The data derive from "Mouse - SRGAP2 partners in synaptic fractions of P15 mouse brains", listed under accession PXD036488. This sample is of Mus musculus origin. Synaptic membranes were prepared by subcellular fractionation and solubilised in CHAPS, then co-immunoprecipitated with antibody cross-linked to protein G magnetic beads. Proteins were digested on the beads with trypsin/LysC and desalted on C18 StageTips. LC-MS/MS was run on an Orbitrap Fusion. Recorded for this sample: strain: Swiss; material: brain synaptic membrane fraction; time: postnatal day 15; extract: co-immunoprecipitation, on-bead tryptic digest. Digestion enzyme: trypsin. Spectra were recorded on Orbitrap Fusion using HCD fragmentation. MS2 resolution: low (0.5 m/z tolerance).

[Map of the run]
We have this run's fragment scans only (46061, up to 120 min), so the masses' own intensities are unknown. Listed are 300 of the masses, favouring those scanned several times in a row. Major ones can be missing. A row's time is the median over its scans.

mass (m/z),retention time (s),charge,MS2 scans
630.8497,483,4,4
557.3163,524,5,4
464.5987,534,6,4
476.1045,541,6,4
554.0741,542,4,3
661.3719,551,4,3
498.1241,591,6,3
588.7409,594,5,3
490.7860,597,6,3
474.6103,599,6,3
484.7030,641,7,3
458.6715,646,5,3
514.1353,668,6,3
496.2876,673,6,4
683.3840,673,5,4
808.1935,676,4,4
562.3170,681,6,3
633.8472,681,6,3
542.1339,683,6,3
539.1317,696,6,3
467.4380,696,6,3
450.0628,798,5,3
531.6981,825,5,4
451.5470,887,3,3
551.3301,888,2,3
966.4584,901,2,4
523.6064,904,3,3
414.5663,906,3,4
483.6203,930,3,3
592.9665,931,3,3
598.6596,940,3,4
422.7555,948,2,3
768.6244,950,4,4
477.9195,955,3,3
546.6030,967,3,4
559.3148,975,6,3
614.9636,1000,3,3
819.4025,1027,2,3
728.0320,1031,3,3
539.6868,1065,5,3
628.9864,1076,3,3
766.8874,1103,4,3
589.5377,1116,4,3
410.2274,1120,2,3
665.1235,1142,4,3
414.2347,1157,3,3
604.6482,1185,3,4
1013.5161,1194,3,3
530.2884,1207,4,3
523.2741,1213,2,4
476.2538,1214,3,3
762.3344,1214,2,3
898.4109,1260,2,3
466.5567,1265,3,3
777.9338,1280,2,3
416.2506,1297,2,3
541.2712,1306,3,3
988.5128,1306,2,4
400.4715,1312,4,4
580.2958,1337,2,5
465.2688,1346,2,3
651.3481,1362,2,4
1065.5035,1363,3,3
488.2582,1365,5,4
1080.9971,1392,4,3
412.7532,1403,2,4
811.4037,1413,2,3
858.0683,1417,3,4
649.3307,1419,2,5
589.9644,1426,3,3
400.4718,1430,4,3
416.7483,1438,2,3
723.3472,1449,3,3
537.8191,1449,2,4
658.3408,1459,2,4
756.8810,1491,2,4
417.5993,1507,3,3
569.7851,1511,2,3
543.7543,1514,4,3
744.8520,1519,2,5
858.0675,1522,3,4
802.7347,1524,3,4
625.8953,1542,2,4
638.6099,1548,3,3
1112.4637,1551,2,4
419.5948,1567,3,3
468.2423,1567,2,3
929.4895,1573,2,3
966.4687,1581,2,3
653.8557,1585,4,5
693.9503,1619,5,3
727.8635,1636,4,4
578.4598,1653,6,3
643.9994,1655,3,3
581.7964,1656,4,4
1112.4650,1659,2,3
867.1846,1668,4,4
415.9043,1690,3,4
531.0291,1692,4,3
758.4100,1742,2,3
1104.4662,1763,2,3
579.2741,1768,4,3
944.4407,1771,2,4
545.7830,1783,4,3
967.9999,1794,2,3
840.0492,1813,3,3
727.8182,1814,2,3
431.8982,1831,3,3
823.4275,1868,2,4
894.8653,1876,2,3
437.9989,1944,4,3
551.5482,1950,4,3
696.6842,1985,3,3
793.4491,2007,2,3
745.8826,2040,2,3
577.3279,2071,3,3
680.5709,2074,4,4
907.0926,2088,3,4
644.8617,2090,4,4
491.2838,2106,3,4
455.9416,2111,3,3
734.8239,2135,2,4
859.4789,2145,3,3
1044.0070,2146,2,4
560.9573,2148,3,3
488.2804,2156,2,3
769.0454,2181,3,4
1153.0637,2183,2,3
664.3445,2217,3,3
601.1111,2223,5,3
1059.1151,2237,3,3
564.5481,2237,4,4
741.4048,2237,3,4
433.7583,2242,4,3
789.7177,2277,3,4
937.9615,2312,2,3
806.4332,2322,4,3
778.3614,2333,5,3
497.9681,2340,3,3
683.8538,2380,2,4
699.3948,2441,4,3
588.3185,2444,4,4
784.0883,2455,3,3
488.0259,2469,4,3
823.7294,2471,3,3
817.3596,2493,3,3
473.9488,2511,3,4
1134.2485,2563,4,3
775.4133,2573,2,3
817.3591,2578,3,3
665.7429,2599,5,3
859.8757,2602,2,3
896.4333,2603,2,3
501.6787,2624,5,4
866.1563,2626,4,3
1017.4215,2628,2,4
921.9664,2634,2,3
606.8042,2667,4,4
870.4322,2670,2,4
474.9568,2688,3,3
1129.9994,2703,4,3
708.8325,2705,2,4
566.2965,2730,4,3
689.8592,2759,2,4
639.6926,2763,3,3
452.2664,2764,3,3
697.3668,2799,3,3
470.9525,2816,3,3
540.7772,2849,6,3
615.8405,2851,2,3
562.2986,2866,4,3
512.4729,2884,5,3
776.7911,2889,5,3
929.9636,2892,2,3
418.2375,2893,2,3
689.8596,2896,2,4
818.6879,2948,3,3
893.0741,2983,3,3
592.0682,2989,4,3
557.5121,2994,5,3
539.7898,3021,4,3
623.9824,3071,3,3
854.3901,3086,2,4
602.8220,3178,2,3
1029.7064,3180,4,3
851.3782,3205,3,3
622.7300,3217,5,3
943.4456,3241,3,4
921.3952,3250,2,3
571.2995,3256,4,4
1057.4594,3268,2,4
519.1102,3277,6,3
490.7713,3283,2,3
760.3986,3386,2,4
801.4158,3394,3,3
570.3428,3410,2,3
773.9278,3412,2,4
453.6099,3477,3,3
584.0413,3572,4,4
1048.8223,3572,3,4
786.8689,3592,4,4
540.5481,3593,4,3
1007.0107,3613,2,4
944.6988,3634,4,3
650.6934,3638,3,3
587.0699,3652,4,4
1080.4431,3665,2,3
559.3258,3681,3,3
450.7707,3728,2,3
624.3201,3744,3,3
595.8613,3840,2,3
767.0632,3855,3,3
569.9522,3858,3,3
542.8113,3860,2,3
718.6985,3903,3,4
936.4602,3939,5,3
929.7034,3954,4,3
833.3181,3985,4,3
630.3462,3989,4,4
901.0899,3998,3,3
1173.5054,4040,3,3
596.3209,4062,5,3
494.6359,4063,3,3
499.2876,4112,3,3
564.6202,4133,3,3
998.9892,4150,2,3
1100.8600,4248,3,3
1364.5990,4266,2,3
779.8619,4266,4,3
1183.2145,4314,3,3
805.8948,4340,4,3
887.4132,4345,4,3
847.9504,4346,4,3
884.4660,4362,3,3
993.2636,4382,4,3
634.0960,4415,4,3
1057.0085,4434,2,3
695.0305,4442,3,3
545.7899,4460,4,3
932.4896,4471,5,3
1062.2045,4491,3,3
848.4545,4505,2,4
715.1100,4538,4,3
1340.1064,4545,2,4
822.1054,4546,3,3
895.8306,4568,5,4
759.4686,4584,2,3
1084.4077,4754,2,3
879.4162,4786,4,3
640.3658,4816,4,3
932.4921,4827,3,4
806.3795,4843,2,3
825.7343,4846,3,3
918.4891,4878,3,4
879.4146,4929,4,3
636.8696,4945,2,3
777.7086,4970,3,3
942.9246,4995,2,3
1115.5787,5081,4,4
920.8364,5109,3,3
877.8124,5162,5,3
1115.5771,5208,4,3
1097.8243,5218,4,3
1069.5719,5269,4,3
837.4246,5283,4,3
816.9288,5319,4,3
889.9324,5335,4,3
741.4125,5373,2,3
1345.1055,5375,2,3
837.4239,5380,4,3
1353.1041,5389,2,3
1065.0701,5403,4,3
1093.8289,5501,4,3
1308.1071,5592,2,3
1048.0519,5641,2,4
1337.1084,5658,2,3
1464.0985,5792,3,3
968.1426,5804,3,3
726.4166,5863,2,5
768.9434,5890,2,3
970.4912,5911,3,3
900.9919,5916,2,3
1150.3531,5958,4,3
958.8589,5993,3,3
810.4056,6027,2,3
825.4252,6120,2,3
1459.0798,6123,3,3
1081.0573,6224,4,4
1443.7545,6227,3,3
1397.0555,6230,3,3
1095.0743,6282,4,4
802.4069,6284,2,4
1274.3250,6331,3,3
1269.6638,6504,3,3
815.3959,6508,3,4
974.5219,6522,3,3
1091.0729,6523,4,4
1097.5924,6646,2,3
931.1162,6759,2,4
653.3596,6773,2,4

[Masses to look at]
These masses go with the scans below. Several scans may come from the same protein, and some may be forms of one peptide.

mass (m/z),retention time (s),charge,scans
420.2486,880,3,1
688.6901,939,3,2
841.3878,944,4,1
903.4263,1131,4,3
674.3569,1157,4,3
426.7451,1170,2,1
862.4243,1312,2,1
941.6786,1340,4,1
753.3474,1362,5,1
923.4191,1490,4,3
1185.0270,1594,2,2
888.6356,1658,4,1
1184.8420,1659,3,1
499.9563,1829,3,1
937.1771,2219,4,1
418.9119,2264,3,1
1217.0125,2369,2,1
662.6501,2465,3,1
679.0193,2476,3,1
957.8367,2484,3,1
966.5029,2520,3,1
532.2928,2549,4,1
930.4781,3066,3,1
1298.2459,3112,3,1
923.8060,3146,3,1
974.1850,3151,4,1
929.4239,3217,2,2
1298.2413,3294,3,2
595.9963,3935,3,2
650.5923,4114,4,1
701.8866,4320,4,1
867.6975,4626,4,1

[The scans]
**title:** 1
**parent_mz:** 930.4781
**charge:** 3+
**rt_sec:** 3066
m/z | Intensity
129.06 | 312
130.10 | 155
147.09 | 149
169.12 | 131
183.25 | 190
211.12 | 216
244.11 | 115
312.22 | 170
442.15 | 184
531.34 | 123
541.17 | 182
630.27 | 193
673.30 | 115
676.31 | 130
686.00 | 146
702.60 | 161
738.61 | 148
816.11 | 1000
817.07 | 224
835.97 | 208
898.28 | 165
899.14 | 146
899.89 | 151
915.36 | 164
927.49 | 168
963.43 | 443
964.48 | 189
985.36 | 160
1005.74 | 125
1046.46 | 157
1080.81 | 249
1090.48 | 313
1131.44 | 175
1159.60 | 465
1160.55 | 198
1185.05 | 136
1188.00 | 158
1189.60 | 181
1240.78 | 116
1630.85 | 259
Match: TSVKDVADFPVPTQDVTTADDKQALK
Reliability: 90%
From: RalBP1-associated Eps domain-containing protein 2 (Reps2, Q80XA6)
Assignments:
mz,ion
129.06,y1-H2O
147.09,y1
442.15,y4-NH3
531.34,b5
630.27,b6
673.30,a7
702.60,y6
816.11,y15++
963.43,b9
964.48,b9 M+1
1080.81,y20++
1090.48,y10
1159.60,b11
1160.55,b11 M+1
1188.00,y22++
1189.60,y11
1630.85,y15

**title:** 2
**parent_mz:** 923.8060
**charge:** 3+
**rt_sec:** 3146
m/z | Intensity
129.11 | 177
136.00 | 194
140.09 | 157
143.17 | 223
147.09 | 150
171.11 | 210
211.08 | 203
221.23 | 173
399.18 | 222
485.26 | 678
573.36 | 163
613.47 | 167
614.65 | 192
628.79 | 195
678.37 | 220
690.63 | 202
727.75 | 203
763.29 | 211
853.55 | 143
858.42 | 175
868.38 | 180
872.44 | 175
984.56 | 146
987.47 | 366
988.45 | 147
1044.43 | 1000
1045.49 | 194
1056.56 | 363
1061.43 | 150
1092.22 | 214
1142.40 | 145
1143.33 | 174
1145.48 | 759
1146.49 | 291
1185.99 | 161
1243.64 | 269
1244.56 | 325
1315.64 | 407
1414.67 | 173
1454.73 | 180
Match: GIIDSTAGEQRQVVAVTGDGTNDGPALK
Reliability: 99%
From: Plasma membrane calcium-transporting ATPase 4 (Atp2b4, Q6Q477)
Assignments:
mz,ion
129.11,y1-H2O
143.17,a2
147.09,y1
171.11,b2
399.18,b4
485.26,y5
573.36,y12++
628.79,b12++
678.37,b13++
727.75,b14++
763.29,b15++
872.44,y9
987.47,y10
988.45,y10 M+1
1044.43,y11
1045.49,y11 M+1
1056.56,y21++
1092.22,y22++
1142.40,y23++
1143.33,b23++
1145.48,y12
1146.49,y12 M+1
1185.99,y24++
1243.64,y25++
1244.56,y13
1315.64,y14
1414.67,y15
1454.73,b14

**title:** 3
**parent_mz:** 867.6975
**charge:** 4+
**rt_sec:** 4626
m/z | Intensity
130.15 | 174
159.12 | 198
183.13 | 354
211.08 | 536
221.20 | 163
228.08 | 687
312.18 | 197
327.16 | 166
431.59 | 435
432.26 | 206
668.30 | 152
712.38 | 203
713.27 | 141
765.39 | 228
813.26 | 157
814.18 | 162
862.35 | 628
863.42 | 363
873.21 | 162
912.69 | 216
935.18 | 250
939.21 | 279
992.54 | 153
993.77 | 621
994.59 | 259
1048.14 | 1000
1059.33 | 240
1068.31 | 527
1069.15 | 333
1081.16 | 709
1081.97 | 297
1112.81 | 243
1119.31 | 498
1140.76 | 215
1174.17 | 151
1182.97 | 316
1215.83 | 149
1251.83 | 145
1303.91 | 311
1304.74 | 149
Match: INVYYNEAAGNKYVPRAILVDLEPGTMDSVR
Reliability: 90%
From: Tubulin beta-2A chain (Tubb2a, Q7TMM9)
Assignments:
mz,ion
211.08,b2-NH3
228.08,b2
327.16,b3
431.59,y8++
765.39,y7
862.35,y8
935.18,y17++
939.21,y26+++
993.77,y27+++
1048.14,y28+++
1081.16,y29+++
1119.31,y30+++
1182.97,b21++
1215.83,y22++
1303.91,b23++

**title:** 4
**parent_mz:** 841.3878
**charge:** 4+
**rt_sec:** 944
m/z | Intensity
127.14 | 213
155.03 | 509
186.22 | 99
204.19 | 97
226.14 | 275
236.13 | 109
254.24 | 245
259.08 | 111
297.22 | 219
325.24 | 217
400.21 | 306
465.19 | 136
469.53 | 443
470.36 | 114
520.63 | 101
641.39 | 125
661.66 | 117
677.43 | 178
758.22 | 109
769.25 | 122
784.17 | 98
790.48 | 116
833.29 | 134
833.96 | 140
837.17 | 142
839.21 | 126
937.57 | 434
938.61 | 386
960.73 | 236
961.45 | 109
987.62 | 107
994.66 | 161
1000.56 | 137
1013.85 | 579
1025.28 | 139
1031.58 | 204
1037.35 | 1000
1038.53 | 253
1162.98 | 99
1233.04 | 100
Match: GPVAGTGEDSESSSKEESDSEEETPAQIKPVGK selected as M+1
Reliability: 40%
Runners-up: GPVAGTGEDSESSSKEESDSEEETPAQ(+0.98)IKPVGK [15%]; none of these [45%]
The 1 Da shift has two readings: isotope or deamidation.
From: Treacle protein (Tcof1, O08784), if the peptide is right
Assignments (top candidate):
mz,ion
127.14,a2
155.03,b2
186.22,y2-H2O
204.19,y2
226.14,a3
236.13,b3-H2O
254.24,b3
297.22,a4
325.24,b4
400.21,y4
465.19,b6-H2O
469.53,y9++
641.39,y6
769.25,y7
784.17,b9
937.57,y9
1000.56,b11

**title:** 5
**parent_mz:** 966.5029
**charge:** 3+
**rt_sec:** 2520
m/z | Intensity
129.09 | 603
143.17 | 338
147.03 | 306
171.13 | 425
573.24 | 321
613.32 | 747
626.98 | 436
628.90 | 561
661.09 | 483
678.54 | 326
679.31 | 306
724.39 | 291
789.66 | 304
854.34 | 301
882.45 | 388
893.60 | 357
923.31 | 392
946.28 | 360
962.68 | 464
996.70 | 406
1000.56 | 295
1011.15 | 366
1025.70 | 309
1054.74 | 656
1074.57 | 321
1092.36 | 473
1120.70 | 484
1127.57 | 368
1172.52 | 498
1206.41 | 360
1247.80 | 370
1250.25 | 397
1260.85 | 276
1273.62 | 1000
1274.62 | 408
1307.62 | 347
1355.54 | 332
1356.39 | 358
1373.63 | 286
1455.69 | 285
Compared with scan 2, this peptide measures about 128.09 Da heavier. Shared peaks include scan 2's b2, b12++, b13++ and y1. Shifted by that mass, divided by the ion's charge: that scan's y5 to 613.32 (y6 here), y9 to 1000.56 (y10 here), y11 to 1172.52 (y12 here), y12 to 1273.62 (y13 here), y21++ to 1120.70 (y22++ here).
Match: GIIDSTAGEQRQVVAVTGDGTNDGPALKK
Reliability: 90%
From: Plasma membrane calcium-transporting ATPase 4 (Atp2b4, Q6Q477)
Assignments:
mz,ion
129.09,y1-H2O
143.17,a2
147.03,y1
171.13,b2
613.32,y6
628.90,b12++
678.54,b13++
1000.56,y10
1092.36,y21++
1120.70,y22++
1172.52,y12
1206.41,y24++
1250.25,y25++
1273.62,y13
1274.62,y13 M+1
1307.62,y26++
1355.54,b13

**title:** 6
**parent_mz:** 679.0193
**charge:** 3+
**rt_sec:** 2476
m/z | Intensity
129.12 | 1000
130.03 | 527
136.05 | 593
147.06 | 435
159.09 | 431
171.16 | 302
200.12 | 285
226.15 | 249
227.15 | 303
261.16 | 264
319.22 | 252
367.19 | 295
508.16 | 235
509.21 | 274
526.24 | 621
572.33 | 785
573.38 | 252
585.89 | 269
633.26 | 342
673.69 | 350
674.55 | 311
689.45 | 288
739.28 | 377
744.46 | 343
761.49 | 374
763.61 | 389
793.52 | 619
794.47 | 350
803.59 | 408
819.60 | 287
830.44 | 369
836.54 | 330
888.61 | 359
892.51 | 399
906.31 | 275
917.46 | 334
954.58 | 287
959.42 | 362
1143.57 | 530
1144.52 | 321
Match: NSGPAVPAPTPEGVQAVNTTK
Reliability: 90%
From: a variant or close relative of Treacle protein (Tcof1, O08784)
Assignments:
mz,ion
129.12,y1-H2O
147.06,y1
508.16,b6-H2O
509.21,b6-NH3
526.24,b6
572.33,y11++
633.26,y6
761.49,y7
892.51,b10
917.46,y9
1143.57,y11
1144.52,y11 M+1

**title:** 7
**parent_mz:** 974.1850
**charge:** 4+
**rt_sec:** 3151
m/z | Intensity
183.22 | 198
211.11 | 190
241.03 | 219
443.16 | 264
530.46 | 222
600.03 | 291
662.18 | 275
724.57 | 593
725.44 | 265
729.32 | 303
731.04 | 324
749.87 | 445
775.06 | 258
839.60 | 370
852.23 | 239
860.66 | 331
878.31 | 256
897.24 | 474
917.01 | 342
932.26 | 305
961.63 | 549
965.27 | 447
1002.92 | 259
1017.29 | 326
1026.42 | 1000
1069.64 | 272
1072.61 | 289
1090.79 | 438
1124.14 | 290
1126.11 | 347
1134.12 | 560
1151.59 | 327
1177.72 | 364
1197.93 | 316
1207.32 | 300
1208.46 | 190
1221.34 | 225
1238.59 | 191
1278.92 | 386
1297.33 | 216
Match: AM(+15.99)AQEDSESLEEDSSSEEEDETPAQATPLGRLPQAK selected as M+2
Reliability: 90%
From: Treacle protein (Tcof1, O08784)
Assignments:
mz,ion
443.16,y4
662.18,b6
724.57,y14++
775.06,y15++
839.60,y16++
878.31,b8
897.24,y17++
961.63,y18++
965.27,b9
1026.42,y19++
1090.79,y20++
1134.12,y21++
1151.59,y11
1177.72,y22++
1207.32,b11
1208.46,b11 M+1
1221.34,y23++
1278.92,y24++

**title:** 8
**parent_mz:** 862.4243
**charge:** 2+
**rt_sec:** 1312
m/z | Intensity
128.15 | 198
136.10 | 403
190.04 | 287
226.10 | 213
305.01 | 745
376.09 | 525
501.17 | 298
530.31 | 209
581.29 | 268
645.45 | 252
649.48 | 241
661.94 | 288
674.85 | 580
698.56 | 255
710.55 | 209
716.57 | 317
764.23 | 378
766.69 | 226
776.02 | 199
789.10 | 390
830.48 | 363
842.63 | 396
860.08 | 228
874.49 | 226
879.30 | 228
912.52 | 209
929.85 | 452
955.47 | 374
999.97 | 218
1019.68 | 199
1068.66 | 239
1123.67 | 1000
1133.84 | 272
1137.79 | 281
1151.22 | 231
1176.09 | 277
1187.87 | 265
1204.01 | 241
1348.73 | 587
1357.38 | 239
Match: (+42.01)-M(+15.99)DAPGAPAPAAAPSSARK
Reliability: 99%
From: Rho-related GTP-binding protein RhoF (Rhof, Q8BYP3)
Assignments:
mz,ion
190.04,b1
305.01,b2
376.09,b3
530.31,b5 or y5-H2O
645.45,y6
674.85,y15++
698.56,b7 or y7-H2O
710.55,y16++
716.57,y7
955.47,y10
1123.67,y12
1348.73,y15

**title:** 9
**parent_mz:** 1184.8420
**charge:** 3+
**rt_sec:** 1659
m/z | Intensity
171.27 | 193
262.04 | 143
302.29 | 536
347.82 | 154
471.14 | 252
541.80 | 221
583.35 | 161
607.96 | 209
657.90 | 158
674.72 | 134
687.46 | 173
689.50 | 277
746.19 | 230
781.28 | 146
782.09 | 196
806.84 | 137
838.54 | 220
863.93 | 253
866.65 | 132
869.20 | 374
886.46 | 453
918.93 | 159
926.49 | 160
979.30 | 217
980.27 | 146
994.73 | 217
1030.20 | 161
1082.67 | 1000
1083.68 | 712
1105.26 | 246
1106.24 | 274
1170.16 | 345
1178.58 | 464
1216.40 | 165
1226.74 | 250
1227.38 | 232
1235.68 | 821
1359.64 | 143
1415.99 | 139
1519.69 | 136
Match: AERPEKDSETSSEDDSDSEDEMPVTVNTPQAR selected as M+1
Reliability: 65%
Runners-up: AERPEKDSETSSEDDSDSEDEMPVTVN(+0.98)TPQAR [10%]; none of these [25%]
The 1 Da shift has two readings: isotope or deamidation.
From: Treacle protein (Tcof1, O08784), if the peptide is right
Assignments (top candidate):
mz,ion
471.14,y4
541.80,y10++
583.35,b5
781.28,b14++
886.46,y8
1082.67,y10
1083.68,y10 M+1
1105.26,b20++
1170.16,b21++
1178.58,prec-H2O+++
1226.74,b22-H2O++
1235.68,b22++

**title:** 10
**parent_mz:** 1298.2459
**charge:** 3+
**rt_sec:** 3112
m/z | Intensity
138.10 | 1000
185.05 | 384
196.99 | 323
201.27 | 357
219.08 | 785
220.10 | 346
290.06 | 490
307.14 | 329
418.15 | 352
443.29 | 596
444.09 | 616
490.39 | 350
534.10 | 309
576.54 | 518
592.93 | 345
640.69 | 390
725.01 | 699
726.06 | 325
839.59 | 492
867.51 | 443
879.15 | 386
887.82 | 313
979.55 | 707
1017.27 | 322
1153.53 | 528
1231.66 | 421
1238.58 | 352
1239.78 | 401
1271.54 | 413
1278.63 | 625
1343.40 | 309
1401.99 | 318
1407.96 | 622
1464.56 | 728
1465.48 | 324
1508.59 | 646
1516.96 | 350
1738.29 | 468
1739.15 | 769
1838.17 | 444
Match: AM(+15.99)AQEDSESLEEDSSSEEEDETPAQATPLGRLPQAK selected as M+1
Reliability: 75%
Runners-up: AM(+15.99)AQEDSESLEEDSSSEEEDETPAQ(+0.98)ATPLGRLPQAK [15%]
The 1 Da shift has two readings: isotope or deamidation.
From: Treacle protein (Tcof1, O08784)
Assignments (top candidate):
mz,ion
219.08,b2
290.06,b3
418.15,b4
443.29,y4
490.39,y9++
576.54,y11++
839.59,y16++
979.55,y9
1271.54,b23++
1278.63,y24++
1343.40,y25++
1407.96,y26++
1464.56,y27++
1838.17,b34++

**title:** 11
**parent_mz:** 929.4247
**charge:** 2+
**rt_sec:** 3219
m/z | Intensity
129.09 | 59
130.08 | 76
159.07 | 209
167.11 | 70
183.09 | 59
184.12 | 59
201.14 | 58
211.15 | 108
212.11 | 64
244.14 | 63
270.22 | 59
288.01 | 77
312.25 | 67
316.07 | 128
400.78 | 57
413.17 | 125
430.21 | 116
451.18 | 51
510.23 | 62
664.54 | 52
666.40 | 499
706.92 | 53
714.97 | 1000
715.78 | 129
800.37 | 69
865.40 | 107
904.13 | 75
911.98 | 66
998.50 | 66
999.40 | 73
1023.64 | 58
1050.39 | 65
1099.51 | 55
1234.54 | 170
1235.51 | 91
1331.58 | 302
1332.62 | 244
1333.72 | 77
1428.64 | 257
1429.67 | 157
Match: WENPPPSNAGLEDFER
Reliability: 90%
From: cAMP-dependent protein kinase catalytic subunit beta (Prkacb, P68181)
Assignments:
mz,ion
288.01,a2
316.07,b2
413.17,b3-NH3
430.21,b3
451.18,y3
510.23,b4-NH3
666.40,y12++
714.97,y13++
865.40,y7
1234.54,y11
1235.51,y11 M+1
1331.58,y12
1332.62,y12 M+1
1428.64,y13
1429.67,y13 M+1

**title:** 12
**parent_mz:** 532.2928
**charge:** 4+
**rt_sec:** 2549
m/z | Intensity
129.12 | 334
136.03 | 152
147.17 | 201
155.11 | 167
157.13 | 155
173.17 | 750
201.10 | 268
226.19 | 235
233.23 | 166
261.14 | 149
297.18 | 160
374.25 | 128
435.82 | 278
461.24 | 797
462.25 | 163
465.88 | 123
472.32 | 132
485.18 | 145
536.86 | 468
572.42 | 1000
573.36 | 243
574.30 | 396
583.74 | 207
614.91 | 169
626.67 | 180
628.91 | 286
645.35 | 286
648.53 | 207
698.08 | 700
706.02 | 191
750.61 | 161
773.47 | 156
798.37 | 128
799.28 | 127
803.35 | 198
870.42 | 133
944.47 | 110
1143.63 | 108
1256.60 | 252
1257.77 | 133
Match: LSLHHNELQALPGAALSQAR
Reliability: 99%
From: Chondroadherin-like protein (Chadl, E9Q7T7)
Assignments:
mz,ion
157.13,y1-H2O
173.17,a2
201.10,b2
226.19,b4++
374.25,y3
435.82,y9++
461.24,y4
462.25,y4 M+1
536.86,b9++
572.42,b10++
574.30,y5
628.91,b11++
645.35,y6
648.53,y13++
706.02,b13++
773.47,y8
803.35,a7
870.42,y9
944.47,b8
1143.63,b10
1256.60,b11
1257.77,b11 M+1

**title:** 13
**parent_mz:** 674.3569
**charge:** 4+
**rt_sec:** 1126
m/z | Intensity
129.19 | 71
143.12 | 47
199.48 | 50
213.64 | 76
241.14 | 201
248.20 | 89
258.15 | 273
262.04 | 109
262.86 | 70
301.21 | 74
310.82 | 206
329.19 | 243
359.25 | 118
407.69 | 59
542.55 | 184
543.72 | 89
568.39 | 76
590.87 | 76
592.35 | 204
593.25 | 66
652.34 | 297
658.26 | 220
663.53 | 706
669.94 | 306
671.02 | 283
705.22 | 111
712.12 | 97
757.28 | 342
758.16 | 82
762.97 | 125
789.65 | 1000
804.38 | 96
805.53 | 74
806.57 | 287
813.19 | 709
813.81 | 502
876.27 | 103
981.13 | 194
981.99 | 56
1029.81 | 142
Match: LRLEASTSDPLPAGGGSVLPGSRDPSR selected as M+2
Reliability: 40%
Runners-up: none of these [60%]
From: PH and SEC7 domain-containing protein 1 (Psd, Q5DTT2), if the peptide is right
Assignments:
mz,ion
262.04,y2
359.25,y3 or y6++
542.55,y10++
592.35,b11++
652.34,b6-H2O
705.22,b14++
757.28,y7-NH3
758.16,y7-NH3 M+1

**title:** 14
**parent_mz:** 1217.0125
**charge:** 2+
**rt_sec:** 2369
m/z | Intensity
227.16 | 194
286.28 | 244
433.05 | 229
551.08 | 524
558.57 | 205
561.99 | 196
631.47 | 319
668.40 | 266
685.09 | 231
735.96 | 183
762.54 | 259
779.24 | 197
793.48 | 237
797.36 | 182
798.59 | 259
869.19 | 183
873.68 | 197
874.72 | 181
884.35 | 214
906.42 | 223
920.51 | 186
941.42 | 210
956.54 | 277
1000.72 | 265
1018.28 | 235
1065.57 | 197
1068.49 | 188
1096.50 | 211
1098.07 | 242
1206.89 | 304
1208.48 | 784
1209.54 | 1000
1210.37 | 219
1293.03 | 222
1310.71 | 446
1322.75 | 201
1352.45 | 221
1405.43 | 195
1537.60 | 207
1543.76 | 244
Match: SSEESESDSGETPAAATLTTS(+79.97)PAK
Reliability: 55%
Runners-up: SSEESESDSGETPAAATLTT(+79.97)SPAK [10%]; none of these [35%]
Same sequence; the site is what is uncertain.
From: Treacle protein (Tcof1, O08784), if the peptide is right
Assignments (top candidate):
mz,ion
286.28,b3-H2O
433.05,b4
631.47,b6-H2O
779.24,y7-H2O
797.36,y7
1065.57,y21++
1096.50,a11

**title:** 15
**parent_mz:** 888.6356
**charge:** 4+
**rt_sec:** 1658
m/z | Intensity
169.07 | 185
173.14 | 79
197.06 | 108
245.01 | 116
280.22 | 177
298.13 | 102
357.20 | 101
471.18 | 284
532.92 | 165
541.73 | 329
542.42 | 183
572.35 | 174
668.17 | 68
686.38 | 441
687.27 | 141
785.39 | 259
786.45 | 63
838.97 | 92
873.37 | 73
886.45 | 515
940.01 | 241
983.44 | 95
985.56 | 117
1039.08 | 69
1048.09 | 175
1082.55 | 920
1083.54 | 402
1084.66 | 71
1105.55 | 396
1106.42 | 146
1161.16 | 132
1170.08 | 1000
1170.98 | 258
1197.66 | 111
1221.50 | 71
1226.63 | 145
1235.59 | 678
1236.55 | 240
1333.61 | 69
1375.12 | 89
Match: AERPEKDSETSSEDDSDSEDEMPVTVNTPQAR
Reliability: 90%
From: Treacle protein (Tcof1, O08784)
Assignments:
mz,ion
173.14,a2
357.20,b3
471.18,y4
541.73,y10++
572.35,y5 or b10++
686.38,y6
687.27,y6 M+1
785.39,y7
786.45,y7 M+1
838.97,b15++
873.37,b16-H2O++
886.45,y8
940.01,b17++
983.44,b18++
985.56,y9
1039.08,b19-H2O++
1048.09,b19++
1082.55,y10
1083.54,y10 M+1
1105.55,b20++
1161.16,b21-H2O++ or y31+++
1170.08,b21++
1226.63,b22-H2O++
1235.59,b22++
1333.61,b24++
1375.12,b25-H2O++

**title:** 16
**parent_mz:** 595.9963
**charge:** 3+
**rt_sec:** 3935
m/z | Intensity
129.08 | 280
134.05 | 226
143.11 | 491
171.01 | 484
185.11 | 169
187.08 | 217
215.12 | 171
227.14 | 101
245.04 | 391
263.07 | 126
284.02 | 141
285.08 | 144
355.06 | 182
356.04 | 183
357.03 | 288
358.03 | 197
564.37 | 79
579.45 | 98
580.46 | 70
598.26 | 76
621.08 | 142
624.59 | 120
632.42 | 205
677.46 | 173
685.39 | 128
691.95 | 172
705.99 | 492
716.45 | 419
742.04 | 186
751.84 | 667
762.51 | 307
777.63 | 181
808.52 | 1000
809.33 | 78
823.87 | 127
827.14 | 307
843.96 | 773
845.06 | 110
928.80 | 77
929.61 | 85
Match: unassigned

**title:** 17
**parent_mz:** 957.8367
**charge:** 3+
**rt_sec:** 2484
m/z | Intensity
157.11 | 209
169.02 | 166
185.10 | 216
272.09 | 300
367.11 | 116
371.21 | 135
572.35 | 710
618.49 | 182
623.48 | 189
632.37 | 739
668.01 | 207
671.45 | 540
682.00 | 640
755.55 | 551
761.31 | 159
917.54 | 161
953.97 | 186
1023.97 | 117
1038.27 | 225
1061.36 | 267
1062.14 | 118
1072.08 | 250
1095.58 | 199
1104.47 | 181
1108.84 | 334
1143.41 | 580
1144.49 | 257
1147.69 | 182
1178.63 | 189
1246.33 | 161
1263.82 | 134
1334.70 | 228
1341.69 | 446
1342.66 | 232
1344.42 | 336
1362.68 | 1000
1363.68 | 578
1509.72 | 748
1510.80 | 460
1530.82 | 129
Compared with scan 6, this peptide measures about 836.45 Da heavier. Shared peaks include that scan's y7, y11 and y11++. Shifted by that mass: that scan's b6 to 1362.68 (b14 here).
Match: SPPVSVNRNSGPAVPAPTPEGVQAVNTTK
Reliability: 90%
From: a variant or close relative of Treacle protein (Tcof1, O08784)
Assignments:
mz,ion
157.11,a2
185.10,b2
572.35,y11++
632.37,b13++
671.45,y13++
682.00,b14++
755.55,y15++
761.31,y7
917.54,y9 or y19++
1095.58,b11
1143.41,y11
1144.49,y11 M+1
1246.33,y25++
1341.69,y13
1342.66,y13 M+1
1344.42,y27++
1362.68,b14
1363.68,b14 M+1
1509.72,y15
1510.80,y15 M+1
1530.82,b16

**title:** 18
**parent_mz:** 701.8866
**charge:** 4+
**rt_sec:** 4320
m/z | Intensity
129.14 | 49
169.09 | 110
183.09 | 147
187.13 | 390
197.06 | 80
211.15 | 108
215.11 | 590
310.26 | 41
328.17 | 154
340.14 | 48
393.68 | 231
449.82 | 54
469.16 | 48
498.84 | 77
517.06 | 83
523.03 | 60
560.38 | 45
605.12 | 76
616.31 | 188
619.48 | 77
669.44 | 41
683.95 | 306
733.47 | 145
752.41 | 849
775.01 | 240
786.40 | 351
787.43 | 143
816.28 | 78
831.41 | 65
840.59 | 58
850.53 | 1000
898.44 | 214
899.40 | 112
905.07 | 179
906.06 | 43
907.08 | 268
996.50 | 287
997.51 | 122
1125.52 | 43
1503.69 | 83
Match: YRSQHIIPLEEVTLEPLPETLQAK
Reliability: 90%
From: Pleckstrin homology domain-containing family F member 1 (Plekhf1, Q3TB82)
Assignments:
mz,ion
129.14,y1-H2O
328.17,y3-H2O
393.68,y7++ or b6++
449.82,b7++
517.06,b4-H2O or b13-H2O+++
523.03,b13+++
560.38,y5
619.48,b10++
683.95,b11++
733.47,b12++
775.01,b13-H2O++
786.40,y7
787.43,y7 M+1
831.41,b14-H2O++
898.44,b7
905.07,b15++
996.50,y9
997.51,y9 M+1
1125.52,y10

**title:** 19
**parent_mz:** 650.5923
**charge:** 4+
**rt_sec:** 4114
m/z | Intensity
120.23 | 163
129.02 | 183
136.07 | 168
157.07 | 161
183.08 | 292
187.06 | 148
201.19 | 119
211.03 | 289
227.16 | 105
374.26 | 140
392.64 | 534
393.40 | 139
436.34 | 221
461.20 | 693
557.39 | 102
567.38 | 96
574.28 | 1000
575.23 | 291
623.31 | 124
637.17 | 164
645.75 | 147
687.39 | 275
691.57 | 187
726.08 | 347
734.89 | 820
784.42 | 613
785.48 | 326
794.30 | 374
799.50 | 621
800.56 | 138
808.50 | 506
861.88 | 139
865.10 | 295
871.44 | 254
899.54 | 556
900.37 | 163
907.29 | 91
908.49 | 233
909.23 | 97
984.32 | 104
Match: LAADSHLSRSVEDSFLSPIISQAR
Reliability: 90%
From: Tau-tubulin kinase 2 (Ttbk2, Q3UVR3)
Assignments:
mz,ion
157.07,a2 or y1-H2O
374.26,y3
392.64,y7++
436.34,y8++
461.20,y4
574.28,y5
575.23,y5 M+1
687.39,y6
691.57,b13++
734.89,b14++
784.42,y7
785.48,y7 M+1
799.50,b15-H2O++
808.50,b15++
865.10,b16++
871.44,y8
899.54,b17-H2O++
908.49,b17++

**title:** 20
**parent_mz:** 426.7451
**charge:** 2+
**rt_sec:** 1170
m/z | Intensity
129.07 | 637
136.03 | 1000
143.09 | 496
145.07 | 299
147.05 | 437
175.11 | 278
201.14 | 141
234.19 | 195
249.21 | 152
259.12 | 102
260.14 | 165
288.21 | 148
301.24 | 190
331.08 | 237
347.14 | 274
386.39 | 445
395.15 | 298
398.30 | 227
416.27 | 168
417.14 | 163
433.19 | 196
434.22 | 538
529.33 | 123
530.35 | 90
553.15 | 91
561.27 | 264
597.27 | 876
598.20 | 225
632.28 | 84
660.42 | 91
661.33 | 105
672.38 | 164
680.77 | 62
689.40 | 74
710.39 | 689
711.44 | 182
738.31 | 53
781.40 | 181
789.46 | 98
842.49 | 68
Match: AALYSSIK
Reliability: 99%
From: a variant or close relative of PH and SEC7 domain-containing protein 1 (Psd, Q5DTT2)
Assignments:
mz,ion
129.07,y1-H2O
136.03,imm Y
143.09,b2
147.05,y1
260.14,y2
347.14,y3
434.22,y4
597.27,y5
598.20,y5 M+1
689.40,b7-NH3
710.39,y6
711.44,y6 M+1
781.40,y7

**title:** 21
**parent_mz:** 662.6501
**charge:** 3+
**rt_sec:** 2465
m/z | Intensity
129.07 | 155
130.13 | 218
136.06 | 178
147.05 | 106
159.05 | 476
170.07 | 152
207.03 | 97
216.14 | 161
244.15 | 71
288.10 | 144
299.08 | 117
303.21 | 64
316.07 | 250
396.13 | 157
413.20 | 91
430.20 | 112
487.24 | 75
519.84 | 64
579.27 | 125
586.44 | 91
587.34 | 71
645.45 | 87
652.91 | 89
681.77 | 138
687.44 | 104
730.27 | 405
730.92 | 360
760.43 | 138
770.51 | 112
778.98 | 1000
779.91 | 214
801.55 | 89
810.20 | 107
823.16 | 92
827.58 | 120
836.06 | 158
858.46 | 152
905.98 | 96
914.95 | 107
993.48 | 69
Against scan 11, the neutral mass is about 128.09 Da heavier. Recurring here: that scan's b2 and b3. Shifted by that mass, divided by the ion's charge: scan 11's y3 to 579.27 (y4 here), y12++ to 730.27 (y13++ here), y13++ to 778.98 (y14++ here).
Match: WENPPPSNAGLEDFERK
Reliability: 99%
From: cAMP-dependent protein kinase catalytic subunit beta (Prkacb, P68181)
Assignments:
mz,ion
129.07,y1-H2O
130.13,y1-NH3
147.05,y1
159.05,imm W
288.10,a2
303.21,y2
316.07,b2
430.20,b3
487.24,y13+++
519.84,y14+++
579.27,y4
681.77,y12++
730.27,y13++
778.98,y14++
823.16,y6
836.06,y15++

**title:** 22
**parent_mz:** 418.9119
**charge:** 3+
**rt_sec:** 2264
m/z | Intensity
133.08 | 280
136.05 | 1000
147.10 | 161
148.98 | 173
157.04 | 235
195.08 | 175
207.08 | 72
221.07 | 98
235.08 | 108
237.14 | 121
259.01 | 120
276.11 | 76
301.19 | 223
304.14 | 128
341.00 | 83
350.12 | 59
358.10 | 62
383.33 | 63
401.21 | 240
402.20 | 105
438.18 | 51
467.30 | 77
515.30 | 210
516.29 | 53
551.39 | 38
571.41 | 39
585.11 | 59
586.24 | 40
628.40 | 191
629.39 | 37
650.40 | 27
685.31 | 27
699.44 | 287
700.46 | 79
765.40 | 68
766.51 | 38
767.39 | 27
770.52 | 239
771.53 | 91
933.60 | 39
Match: YGTYAALLRVK
Reliability: 99%
From: PH and SEC7 domain-containing protein 1 (Psd, Q5DTT2)
Assignments:
mz,ion
136.05,imm Y
147.10,y1
221.07,b2
304.14,b3-H2O
350.12,y6++
402.20,y3
467.30,y8++
515.30,y4
516.29,y4 M+1
628.40,y5
629.39,y5 M+1
699.44,y6
700.46,y6 M+1
770.52,y7
771.53,y7 M+1
933.60,y8

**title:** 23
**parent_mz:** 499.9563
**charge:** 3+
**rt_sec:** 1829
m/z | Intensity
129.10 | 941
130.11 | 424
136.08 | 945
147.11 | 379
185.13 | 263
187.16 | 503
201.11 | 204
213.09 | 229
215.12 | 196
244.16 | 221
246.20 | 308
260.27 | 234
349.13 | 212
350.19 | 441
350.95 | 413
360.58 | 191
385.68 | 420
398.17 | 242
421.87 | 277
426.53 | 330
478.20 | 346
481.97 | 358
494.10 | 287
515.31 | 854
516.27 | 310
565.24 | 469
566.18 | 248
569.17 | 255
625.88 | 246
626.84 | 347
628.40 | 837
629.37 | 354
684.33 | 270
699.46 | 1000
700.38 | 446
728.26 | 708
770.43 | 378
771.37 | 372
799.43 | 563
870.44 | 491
Relative to scan 22, the neutral mass is about 243.13 Da heavier. The peaks in common include that scan's y1, y4, y5, y6, y6++ and y7.
Match: SRYGTYAALLRVK
Reliability: 99%
From: PH and SEC7 domain-containing protein 1 (Psd, Q5DTT2)
Assignments:
mz,ion
129.10,y1-H2O
136.08,imm Y
147.11,y1
244.16,b2
246.20,y2
350.19,y6++
385.68,y7++
494.10,prec-H2O+++
515.31,y4
516.27,y4 M+1
565.24,b5
626.84,b11++
628.40,y5
629.37,y5 M+1
699.46,y6
700.38,y6 M+1
728.26,b6
770.43,y7
799.43,b7
870.44,b8

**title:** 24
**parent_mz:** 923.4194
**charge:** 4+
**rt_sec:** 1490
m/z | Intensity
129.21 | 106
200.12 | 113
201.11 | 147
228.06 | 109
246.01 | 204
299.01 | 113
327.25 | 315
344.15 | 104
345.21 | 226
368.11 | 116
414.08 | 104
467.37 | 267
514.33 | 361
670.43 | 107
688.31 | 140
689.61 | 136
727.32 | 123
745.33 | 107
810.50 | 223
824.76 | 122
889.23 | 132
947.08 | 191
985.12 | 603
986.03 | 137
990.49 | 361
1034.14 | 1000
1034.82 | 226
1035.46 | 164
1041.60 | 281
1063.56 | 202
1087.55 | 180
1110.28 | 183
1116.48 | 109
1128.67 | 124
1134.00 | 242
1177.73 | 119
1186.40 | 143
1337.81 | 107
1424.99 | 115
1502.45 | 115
Match: SGTVSAGQGSSSSEDSSISSDETDVEVKS(+79.97)PAKPAQAK
Reliability: 85%
Runners-up: none of these [15%]
From: Treacle protein (Tcof1, O08784)
Assignments:
mz,ion
129.21,y1-H2O
200.12,y2-H2O
201.11,y2-NH3
228.06,b3-H2O
246.01,b3
327.25,b4-H2O
345.21,b4
514.33,y5
688.31,b8
727.32,b9-H2O
745.33,b9
810.50,y8
947.08,y17++
985.12,y19-H3PO4++
990.49,y18++
1034.14,y19++
1041.60,y20-H3PO4++
1063.56,b23-H2O++ or y31+++
1087.55,y10-H2O or y32+++
1128.67,y22-H3PO4++
1134.00,y21++
1177.73,y22++
1186.40,y23-H3PO4++
1337.81,y26-H3PO4++
1502.45,y29++

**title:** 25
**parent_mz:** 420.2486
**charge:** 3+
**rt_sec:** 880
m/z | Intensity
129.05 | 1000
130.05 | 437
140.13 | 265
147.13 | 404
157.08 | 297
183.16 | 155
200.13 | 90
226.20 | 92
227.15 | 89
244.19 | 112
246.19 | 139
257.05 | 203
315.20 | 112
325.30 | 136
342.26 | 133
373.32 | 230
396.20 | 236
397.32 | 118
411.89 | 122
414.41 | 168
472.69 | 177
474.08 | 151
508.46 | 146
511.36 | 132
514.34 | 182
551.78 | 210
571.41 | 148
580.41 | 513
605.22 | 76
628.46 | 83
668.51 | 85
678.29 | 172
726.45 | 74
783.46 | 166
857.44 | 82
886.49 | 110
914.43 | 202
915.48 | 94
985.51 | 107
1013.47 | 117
Match: VGSAALRVQMVK
Reliability: 99%
From: Treacle protein (Tcof1, O08784)
Assignments:
mz,ion
129.05,a2 or y1-H2O
147.13,y1
157.08,b2
226.20,b3-H2O
244.19,b3
246.19,y2
315.20,b4
414.41,prec-H2O+++
472.69,y8++
508.46,y9++
551.78,y10++
571.41,y11-H2O++
580.41,y11++
726.45,a8
1013.47,b10

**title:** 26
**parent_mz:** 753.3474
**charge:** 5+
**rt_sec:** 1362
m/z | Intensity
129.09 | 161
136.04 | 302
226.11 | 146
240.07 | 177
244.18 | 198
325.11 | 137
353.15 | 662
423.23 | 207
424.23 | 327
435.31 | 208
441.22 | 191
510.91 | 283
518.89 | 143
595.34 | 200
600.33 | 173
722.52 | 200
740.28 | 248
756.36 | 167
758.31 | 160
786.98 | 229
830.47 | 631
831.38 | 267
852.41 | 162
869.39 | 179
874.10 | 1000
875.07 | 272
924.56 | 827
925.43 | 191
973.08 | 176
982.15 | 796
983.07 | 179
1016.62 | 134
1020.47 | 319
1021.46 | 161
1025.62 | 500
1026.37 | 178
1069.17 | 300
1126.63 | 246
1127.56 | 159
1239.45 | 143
Match: QQLAPGYPKAPGSSEDSSDTSSEDEEDAKRPQMPK
Reliability: 99%
From: a variant or close relative of Treacle protein (Tcof1, O08784)
Assignments:
mz,ion
129.09,y1-H2O or b2++
136.04,imm Y
226.11,y2-H2O
240.07,b2-NH3
244.18,y2
353.15,b3-NH3
423.23,b4-H2O
424.23,b4-NH3
441.22,b4
595.34,b6
600.33,y5
722.52,y12++
740.28,b7-H2O
756.36,y6
758.31,b7
786.98,y13++
830.47,y14++
852.41,y23+++
874.10,y15++
924.56,y16++
973.08,y17-H2O++
982.15,y17++
1016.62,y18-H2O++
1025.62,y18++
1069.17,y19++
1126.63,y20++

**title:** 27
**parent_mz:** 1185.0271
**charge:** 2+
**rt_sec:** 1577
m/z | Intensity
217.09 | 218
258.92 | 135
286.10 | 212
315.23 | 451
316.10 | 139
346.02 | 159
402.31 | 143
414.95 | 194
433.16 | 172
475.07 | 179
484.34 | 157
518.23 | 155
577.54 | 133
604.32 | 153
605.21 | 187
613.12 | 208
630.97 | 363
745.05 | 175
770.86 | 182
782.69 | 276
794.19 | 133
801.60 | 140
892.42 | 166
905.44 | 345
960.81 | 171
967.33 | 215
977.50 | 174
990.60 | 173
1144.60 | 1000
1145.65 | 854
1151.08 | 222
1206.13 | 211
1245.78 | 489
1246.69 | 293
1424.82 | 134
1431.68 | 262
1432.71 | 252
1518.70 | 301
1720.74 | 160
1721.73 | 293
Match: SSEESESDSGETP(+15.99)AAATLTTSPAK
Reliability: 30%
Runners-up: none of these [70%]
From: Treacle protein (Tcof1, O08784), if the peptide is right
Assignments:
mz,ion
286.10,b3-H2O
315.23,y3
402.31,y4
433.16,b4
604.32,y6
967.33,a10
1144.60,y12
1145.65,y12 M+1
1245.78,y13
1246.69,y13 M+1
1431.68,y15
1432.71,y15 M+1
1518.70,y16
1720.74,y18

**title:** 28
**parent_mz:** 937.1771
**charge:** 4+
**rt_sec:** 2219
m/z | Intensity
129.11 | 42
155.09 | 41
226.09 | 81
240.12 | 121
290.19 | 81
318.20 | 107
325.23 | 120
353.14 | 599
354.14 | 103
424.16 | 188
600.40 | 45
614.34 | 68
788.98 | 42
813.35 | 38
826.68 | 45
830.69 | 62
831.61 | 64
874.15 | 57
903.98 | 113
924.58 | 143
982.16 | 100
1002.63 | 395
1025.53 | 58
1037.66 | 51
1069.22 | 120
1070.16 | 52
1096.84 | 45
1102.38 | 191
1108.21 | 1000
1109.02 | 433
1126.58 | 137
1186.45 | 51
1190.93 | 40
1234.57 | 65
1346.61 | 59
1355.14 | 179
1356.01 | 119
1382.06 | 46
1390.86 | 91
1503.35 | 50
Against scan 26, this peptide measures about 17.02 Da lighter. The peaks in common include scan 26's y14++, y15++, y16++, y17++, y18++, y19++ and y20++. Shifted by that mass: that scan's b4 to 424.16.
Match: (-17.03)-QQLAPGYPKAPGSSEDSSDTSSEDEEDAKRPQMPK
Reliability: 99%
From: a variant or close relative of Treacle protein (Tcof1, O08784)
Assignments:
mz,ion
129.11,y1-H2O
226.09,y2-H2O
240.12,b2
325.23,a3
353.14,b3
354.14,b3 M+1
424.16,b4
830.69,y14++
874.15,y15++
903.98,y25+++
924.58,y16++
982.16,y17++
1002.63,y28+++
1025.53,y18++
1037.66,b10
1069.22,y19++
1102.38,y31-H2O+++
1108.21,y31+++
1126.58,y20++
1190.93,y21++
1234.57,y22++
1355.14,y25++
1390.86,y26++
1503.35,y28++

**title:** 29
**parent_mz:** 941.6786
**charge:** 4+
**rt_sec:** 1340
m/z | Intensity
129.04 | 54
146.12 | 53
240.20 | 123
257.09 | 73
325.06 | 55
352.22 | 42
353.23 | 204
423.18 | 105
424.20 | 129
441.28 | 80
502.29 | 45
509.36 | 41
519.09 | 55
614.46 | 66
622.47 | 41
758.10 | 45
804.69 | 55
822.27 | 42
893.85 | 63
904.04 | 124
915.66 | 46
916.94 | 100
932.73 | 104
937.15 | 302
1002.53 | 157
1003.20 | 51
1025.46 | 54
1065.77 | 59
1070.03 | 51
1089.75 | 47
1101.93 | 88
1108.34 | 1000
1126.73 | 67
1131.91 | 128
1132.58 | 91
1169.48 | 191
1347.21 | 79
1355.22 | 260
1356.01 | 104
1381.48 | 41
Match: QQLAPGYPKAPGSSEDSSDTSSEDEEDAKRPQMPK selected as M+1
Reliability: 50%
Runners-up: QQLAPGYPKAPGSSEDSSDTSSEDEEDAKRPQ(+0.98)MPK [15%]; QQLAPGYPKAPGSSEDSSDTSSEDEEDAKR(+0.98)PQMPK [10%]; none of these [25%]
From: a variant or close relative of Treacle protein (Tcof1, O08784), if the peptide is right
Assignments (top candidate):
mz,ion
240.20,b2-NH3
257.09,b2
352.22,b3-H2O
353.23,b3-NH3
423.18,b4-H2O
424.20,b4-NH3
441.28,b4
904.04,y25+++
937.15,prec-H2O++++
1002.53,y28+++
1025.46,y18++
1108.34,y31+++
1126.73,y20++
1131.91,y32+++
1347.21,b26++
1355.22,y25++

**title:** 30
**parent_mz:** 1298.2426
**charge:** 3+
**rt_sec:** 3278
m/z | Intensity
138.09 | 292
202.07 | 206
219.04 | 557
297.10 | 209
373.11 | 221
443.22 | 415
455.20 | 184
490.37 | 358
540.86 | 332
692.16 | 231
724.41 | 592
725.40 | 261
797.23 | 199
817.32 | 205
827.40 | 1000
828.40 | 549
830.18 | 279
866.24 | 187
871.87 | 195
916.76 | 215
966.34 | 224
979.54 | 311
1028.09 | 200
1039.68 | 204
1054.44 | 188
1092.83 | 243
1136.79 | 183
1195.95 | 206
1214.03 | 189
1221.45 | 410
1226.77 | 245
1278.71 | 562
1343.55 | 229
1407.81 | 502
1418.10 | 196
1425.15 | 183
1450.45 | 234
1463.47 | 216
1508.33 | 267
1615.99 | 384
Match: AM(+15.99)AQ(+0.98)EDSESLEEDSSSEEEDETPAQATPLGRLPQAK
Reliability: 20%
Runners-up: AM(+15.99)AQEDSESLEEDSSSEEEDETPAQATPLGRLPQAK selected as M+1 [10%]; none of these [70%]
From: Treacle protein (Tcof1, O08784), if the peptide is right
Assignments (top candidate):
mz,ion
219.04,b2
443.22,y4
490.37,y9++
540.86,y10++
724.41,y14++
966.34,b9
979.54,y9
1221.45,y23++
1278.71,y24++
1343.55,y25++
1407.81,y26++
1615.99,y30++

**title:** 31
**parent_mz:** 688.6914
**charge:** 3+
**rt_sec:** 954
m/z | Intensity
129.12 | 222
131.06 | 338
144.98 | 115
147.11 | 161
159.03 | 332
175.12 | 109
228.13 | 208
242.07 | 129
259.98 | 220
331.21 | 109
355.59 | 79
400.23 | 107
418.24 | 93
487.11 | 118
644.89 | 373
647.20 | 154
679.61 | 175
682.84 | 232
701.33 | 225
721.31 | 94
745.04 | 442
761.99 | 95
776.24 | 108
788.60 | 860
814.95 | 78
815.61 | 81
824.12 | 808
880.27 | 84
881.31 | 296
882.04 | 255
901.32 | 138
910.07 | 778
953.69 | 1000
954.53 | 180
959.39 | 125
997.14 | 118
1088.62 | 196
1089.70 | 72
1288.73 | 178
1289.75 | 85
Match: ASSGDASSLSIEETNKLRAK
Reliability: 99%
From: U4/U6.U5 tri-snRNP-associated protein 1 (Sart1, Q9Z315)
Assignments:
mz,ion
129.12,y1-H2O
131.06,a2
147.11,y1
159.03,b2
228.13,b3-H2O
400.23,b5-H2O
418.24,b5
644.89,y11++
682.84,prec-H2O+++
701.33,y12++
745.04,y13++
776.24,b9
788.60,y14++
814.95,y15-H2O++
824.12,y15++
881.31,y16++
910.07,y17++
953.69,y18++
959.39,b19++ or y8
997.14,y19++
1088.62,y9
1089.70,y9 M+1
1288.73,y11
1289.75,y11 M+1

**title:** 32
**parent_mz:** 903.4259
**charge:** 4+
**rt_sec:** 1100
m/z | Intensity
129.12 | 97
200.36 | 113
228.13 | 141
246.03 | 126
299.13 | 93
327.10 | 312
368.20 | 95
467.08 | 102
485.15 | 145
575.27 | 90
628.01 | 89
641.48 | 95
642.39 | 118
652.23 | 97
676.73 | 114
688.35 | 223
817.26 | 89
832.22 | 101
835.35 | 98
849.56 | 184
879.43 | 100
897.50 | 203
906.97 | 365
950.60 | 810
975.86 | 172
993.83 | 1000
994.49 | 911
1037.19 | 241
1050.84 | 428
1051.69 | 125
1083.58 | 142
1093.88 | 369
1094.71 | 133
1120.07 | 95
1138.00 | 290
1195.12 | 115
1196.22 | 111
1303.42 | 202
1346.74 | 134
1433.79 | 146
Compared with scan 24, this peptide measures about 79.97 Da lighter. Shared peaks include that scan's b3 and b8. Moved by the same mass, divided by the ion's charge: that scan's y17++ to 906.97, y18++ to 950.60, y19++ to 993.83, y21++ to 1093.88, y22++ to 1138.00.
Match: SGTVSAGQGSSSSEDSSISSDETDVEVKSPAKPAQAK
Reliability: 99%
From: Treacle protein (Tcof1, O08784)
Assignments:
mz,ion
129.12,y1-H2O
228.13,b3-H2O
246.03,b3
327.10,b4-H2O
485.15,b6-H2O
642.39,y6
688.35,b8
849.56,y16++
879.43,y9-H2O
897.50,y9
906.97,y17++
950.60,y18++
993.83,y19++
1037.19,y31+++
1050.84,y20++
1093.88,y21++
1138.00,y22++
1195.12,y23++
1303.42,y25++
1346.74,y26++
1433.79,y28++

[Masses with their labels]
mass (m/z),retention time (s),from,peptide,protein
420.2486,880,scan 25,VGSAALRVQMVK,Tcof1
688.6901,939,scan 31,ASSGDASSLSIEETNKLRAK,Sart1
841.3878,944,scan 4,GPVAGTGEDSESSSKEESDSEEETPAQIKPVGK selected as M+1 (only a guess),"Tcof1, if the peptide is right"
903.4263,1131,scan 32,SGTVSAGQGSSSSEDSSISSDETDVEVKSPAKPAQAK,Tcof1
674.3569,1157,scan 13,LRLEASTSDPLPAGGGSVLPGSRDPSR selected as M+2 (only a guess),"Psd, if the peptide is right"
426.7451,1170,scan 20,AALYSSIK,a variant or close relative of Psd
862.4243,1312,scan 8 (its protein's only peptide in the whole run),(+42.01)-M(+15.99)DAPGAPAPAAAPSSARK,Rhof (rests on one peptide)
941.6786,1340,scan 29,QQLAPGYPKAPGSSEDSSDTSSEDEEDAKRPQMPK selected as M+1 (uncertain),"a variant or close relative of Tcof1, if the peptide is right"
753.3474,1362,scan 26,QQLAPGYPKAPGSSEDSSDTSSEDEEDAKRPQMPK,a variant or close relative of Tcof1
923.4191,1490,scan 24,SGTVSAGQGSSSSEDSSISSDETDVEVKS(+79.97)PAKPAQAK,Tcof1
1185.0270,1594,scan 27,SSEESESDSGETP(+15.99)AAATLTTSPAK (only a guess),"Tcof1, if the peptide is right"
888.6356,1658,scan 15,AERPEKDSETSSEDDSDSEDEMPVTVNTPQAR,Tcof1
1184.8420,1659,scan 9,AERPEKDSETSSEDDSDSEDEMPVTVNTPQAR selected as M+1 (uncertain),"Tcof1, if the peptide is right"
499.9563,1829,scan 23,SRYGTYAALLRVK,Psd
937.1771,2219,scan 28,(-17.03)-QQLAPGYPKAPGSSEDSSDTSSEDEEDAKRPQMPK,a variant or close relative of Tcof1
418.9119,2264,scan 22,YGTYAALLRVK,Psd
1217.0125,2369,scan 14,SSEESESDSGETPAAATLTTS(+79.97)PAK (uncertain),"Tcof1, if the peptide is right"
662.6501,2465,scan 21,WENPPPSNAGLEDFERK,Prkacb
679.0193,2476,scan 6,NSGPAVPAPTPEGVQAVNTTK,a variant or close relative of Tcof1
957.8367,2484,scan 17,SPPVSVNRNSGPAVPAPTPEGVQAVNTTK,a variant or close relative of Tcof1
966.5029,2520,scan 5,GIIDSTAGEQRQVVAVTGDGTNDGPALKK,Atp2b4
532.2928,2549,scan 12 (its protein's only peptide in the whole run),LSLHHNELQALPGAALSQAR,Chadl (rests on one peptide)
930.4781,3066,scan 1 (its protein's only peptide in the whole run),TSVKDVADFPVPTQDVTTADDKQALK,Reps2 (rests on one peptide)
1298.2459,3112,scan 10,AM(+15.99)AQEDSESLEEDSSSEEEDETPAQATPLGRLPQAK selected as M+1 (uncertain),Tcof1
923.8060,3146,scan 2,GIIDSTAGEQRQVVAVTGDGTNDGPALK,Atp2b4
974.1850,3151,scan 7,AM(+15.99)AQEDSESLEEDSSSEEEDETPAQATPLGRLPQAK selected as M+2,Tcof1
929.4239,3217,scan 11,WENPPPSNAGLEDFER,Prkacb
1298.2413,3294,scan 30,AM(+15.99)AQ(+0.98)EDSESLEEDSSSEEEDETPAQATPLGRLPQAK (only a guess),"Tcof1, if the peptide is right"
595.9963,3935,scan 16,unlabelled,-
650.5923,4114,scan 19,LAADSHLSRSVEDSFLSPIISQAR,Ttbk2
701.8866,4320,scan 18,YRSQHIIPLEEVTLEPLPETLQAK,Plekhf1
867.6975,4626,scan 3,INVYYNEAAGNKYVPRAILVDLEPGTMDSVR,Tubb2a

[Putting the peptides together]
- Scans 2 and 5: 2 peptides of Plasma membrane calcium-transporting ATPase 4 (Atp2b4, Q6Q477). These scans cover residues 768-796 of its 1205 residues.
- Scans 6, 7, 10, 15, 17, 24, 25, 26, 28 and 32: 7 peptides of Treacle protein (Tcof1, O08784) or of its close relatives. Scans 4, 9, 14, 27, 29 and 30 may belong here too.
- Scans 11 and 21: 2 peptides of cAMP-dependent protein kinase catalytic subunit beta (Prkacb, P68181). These scans cover residues 31-47 of its 351 residues.
- Scans 20, 22 and 23: 3 peptides of PH and SEC7 domain-containing protein 1 (Psd, Q5DTT2) or of its close relatives. Scan 13 may belong here too.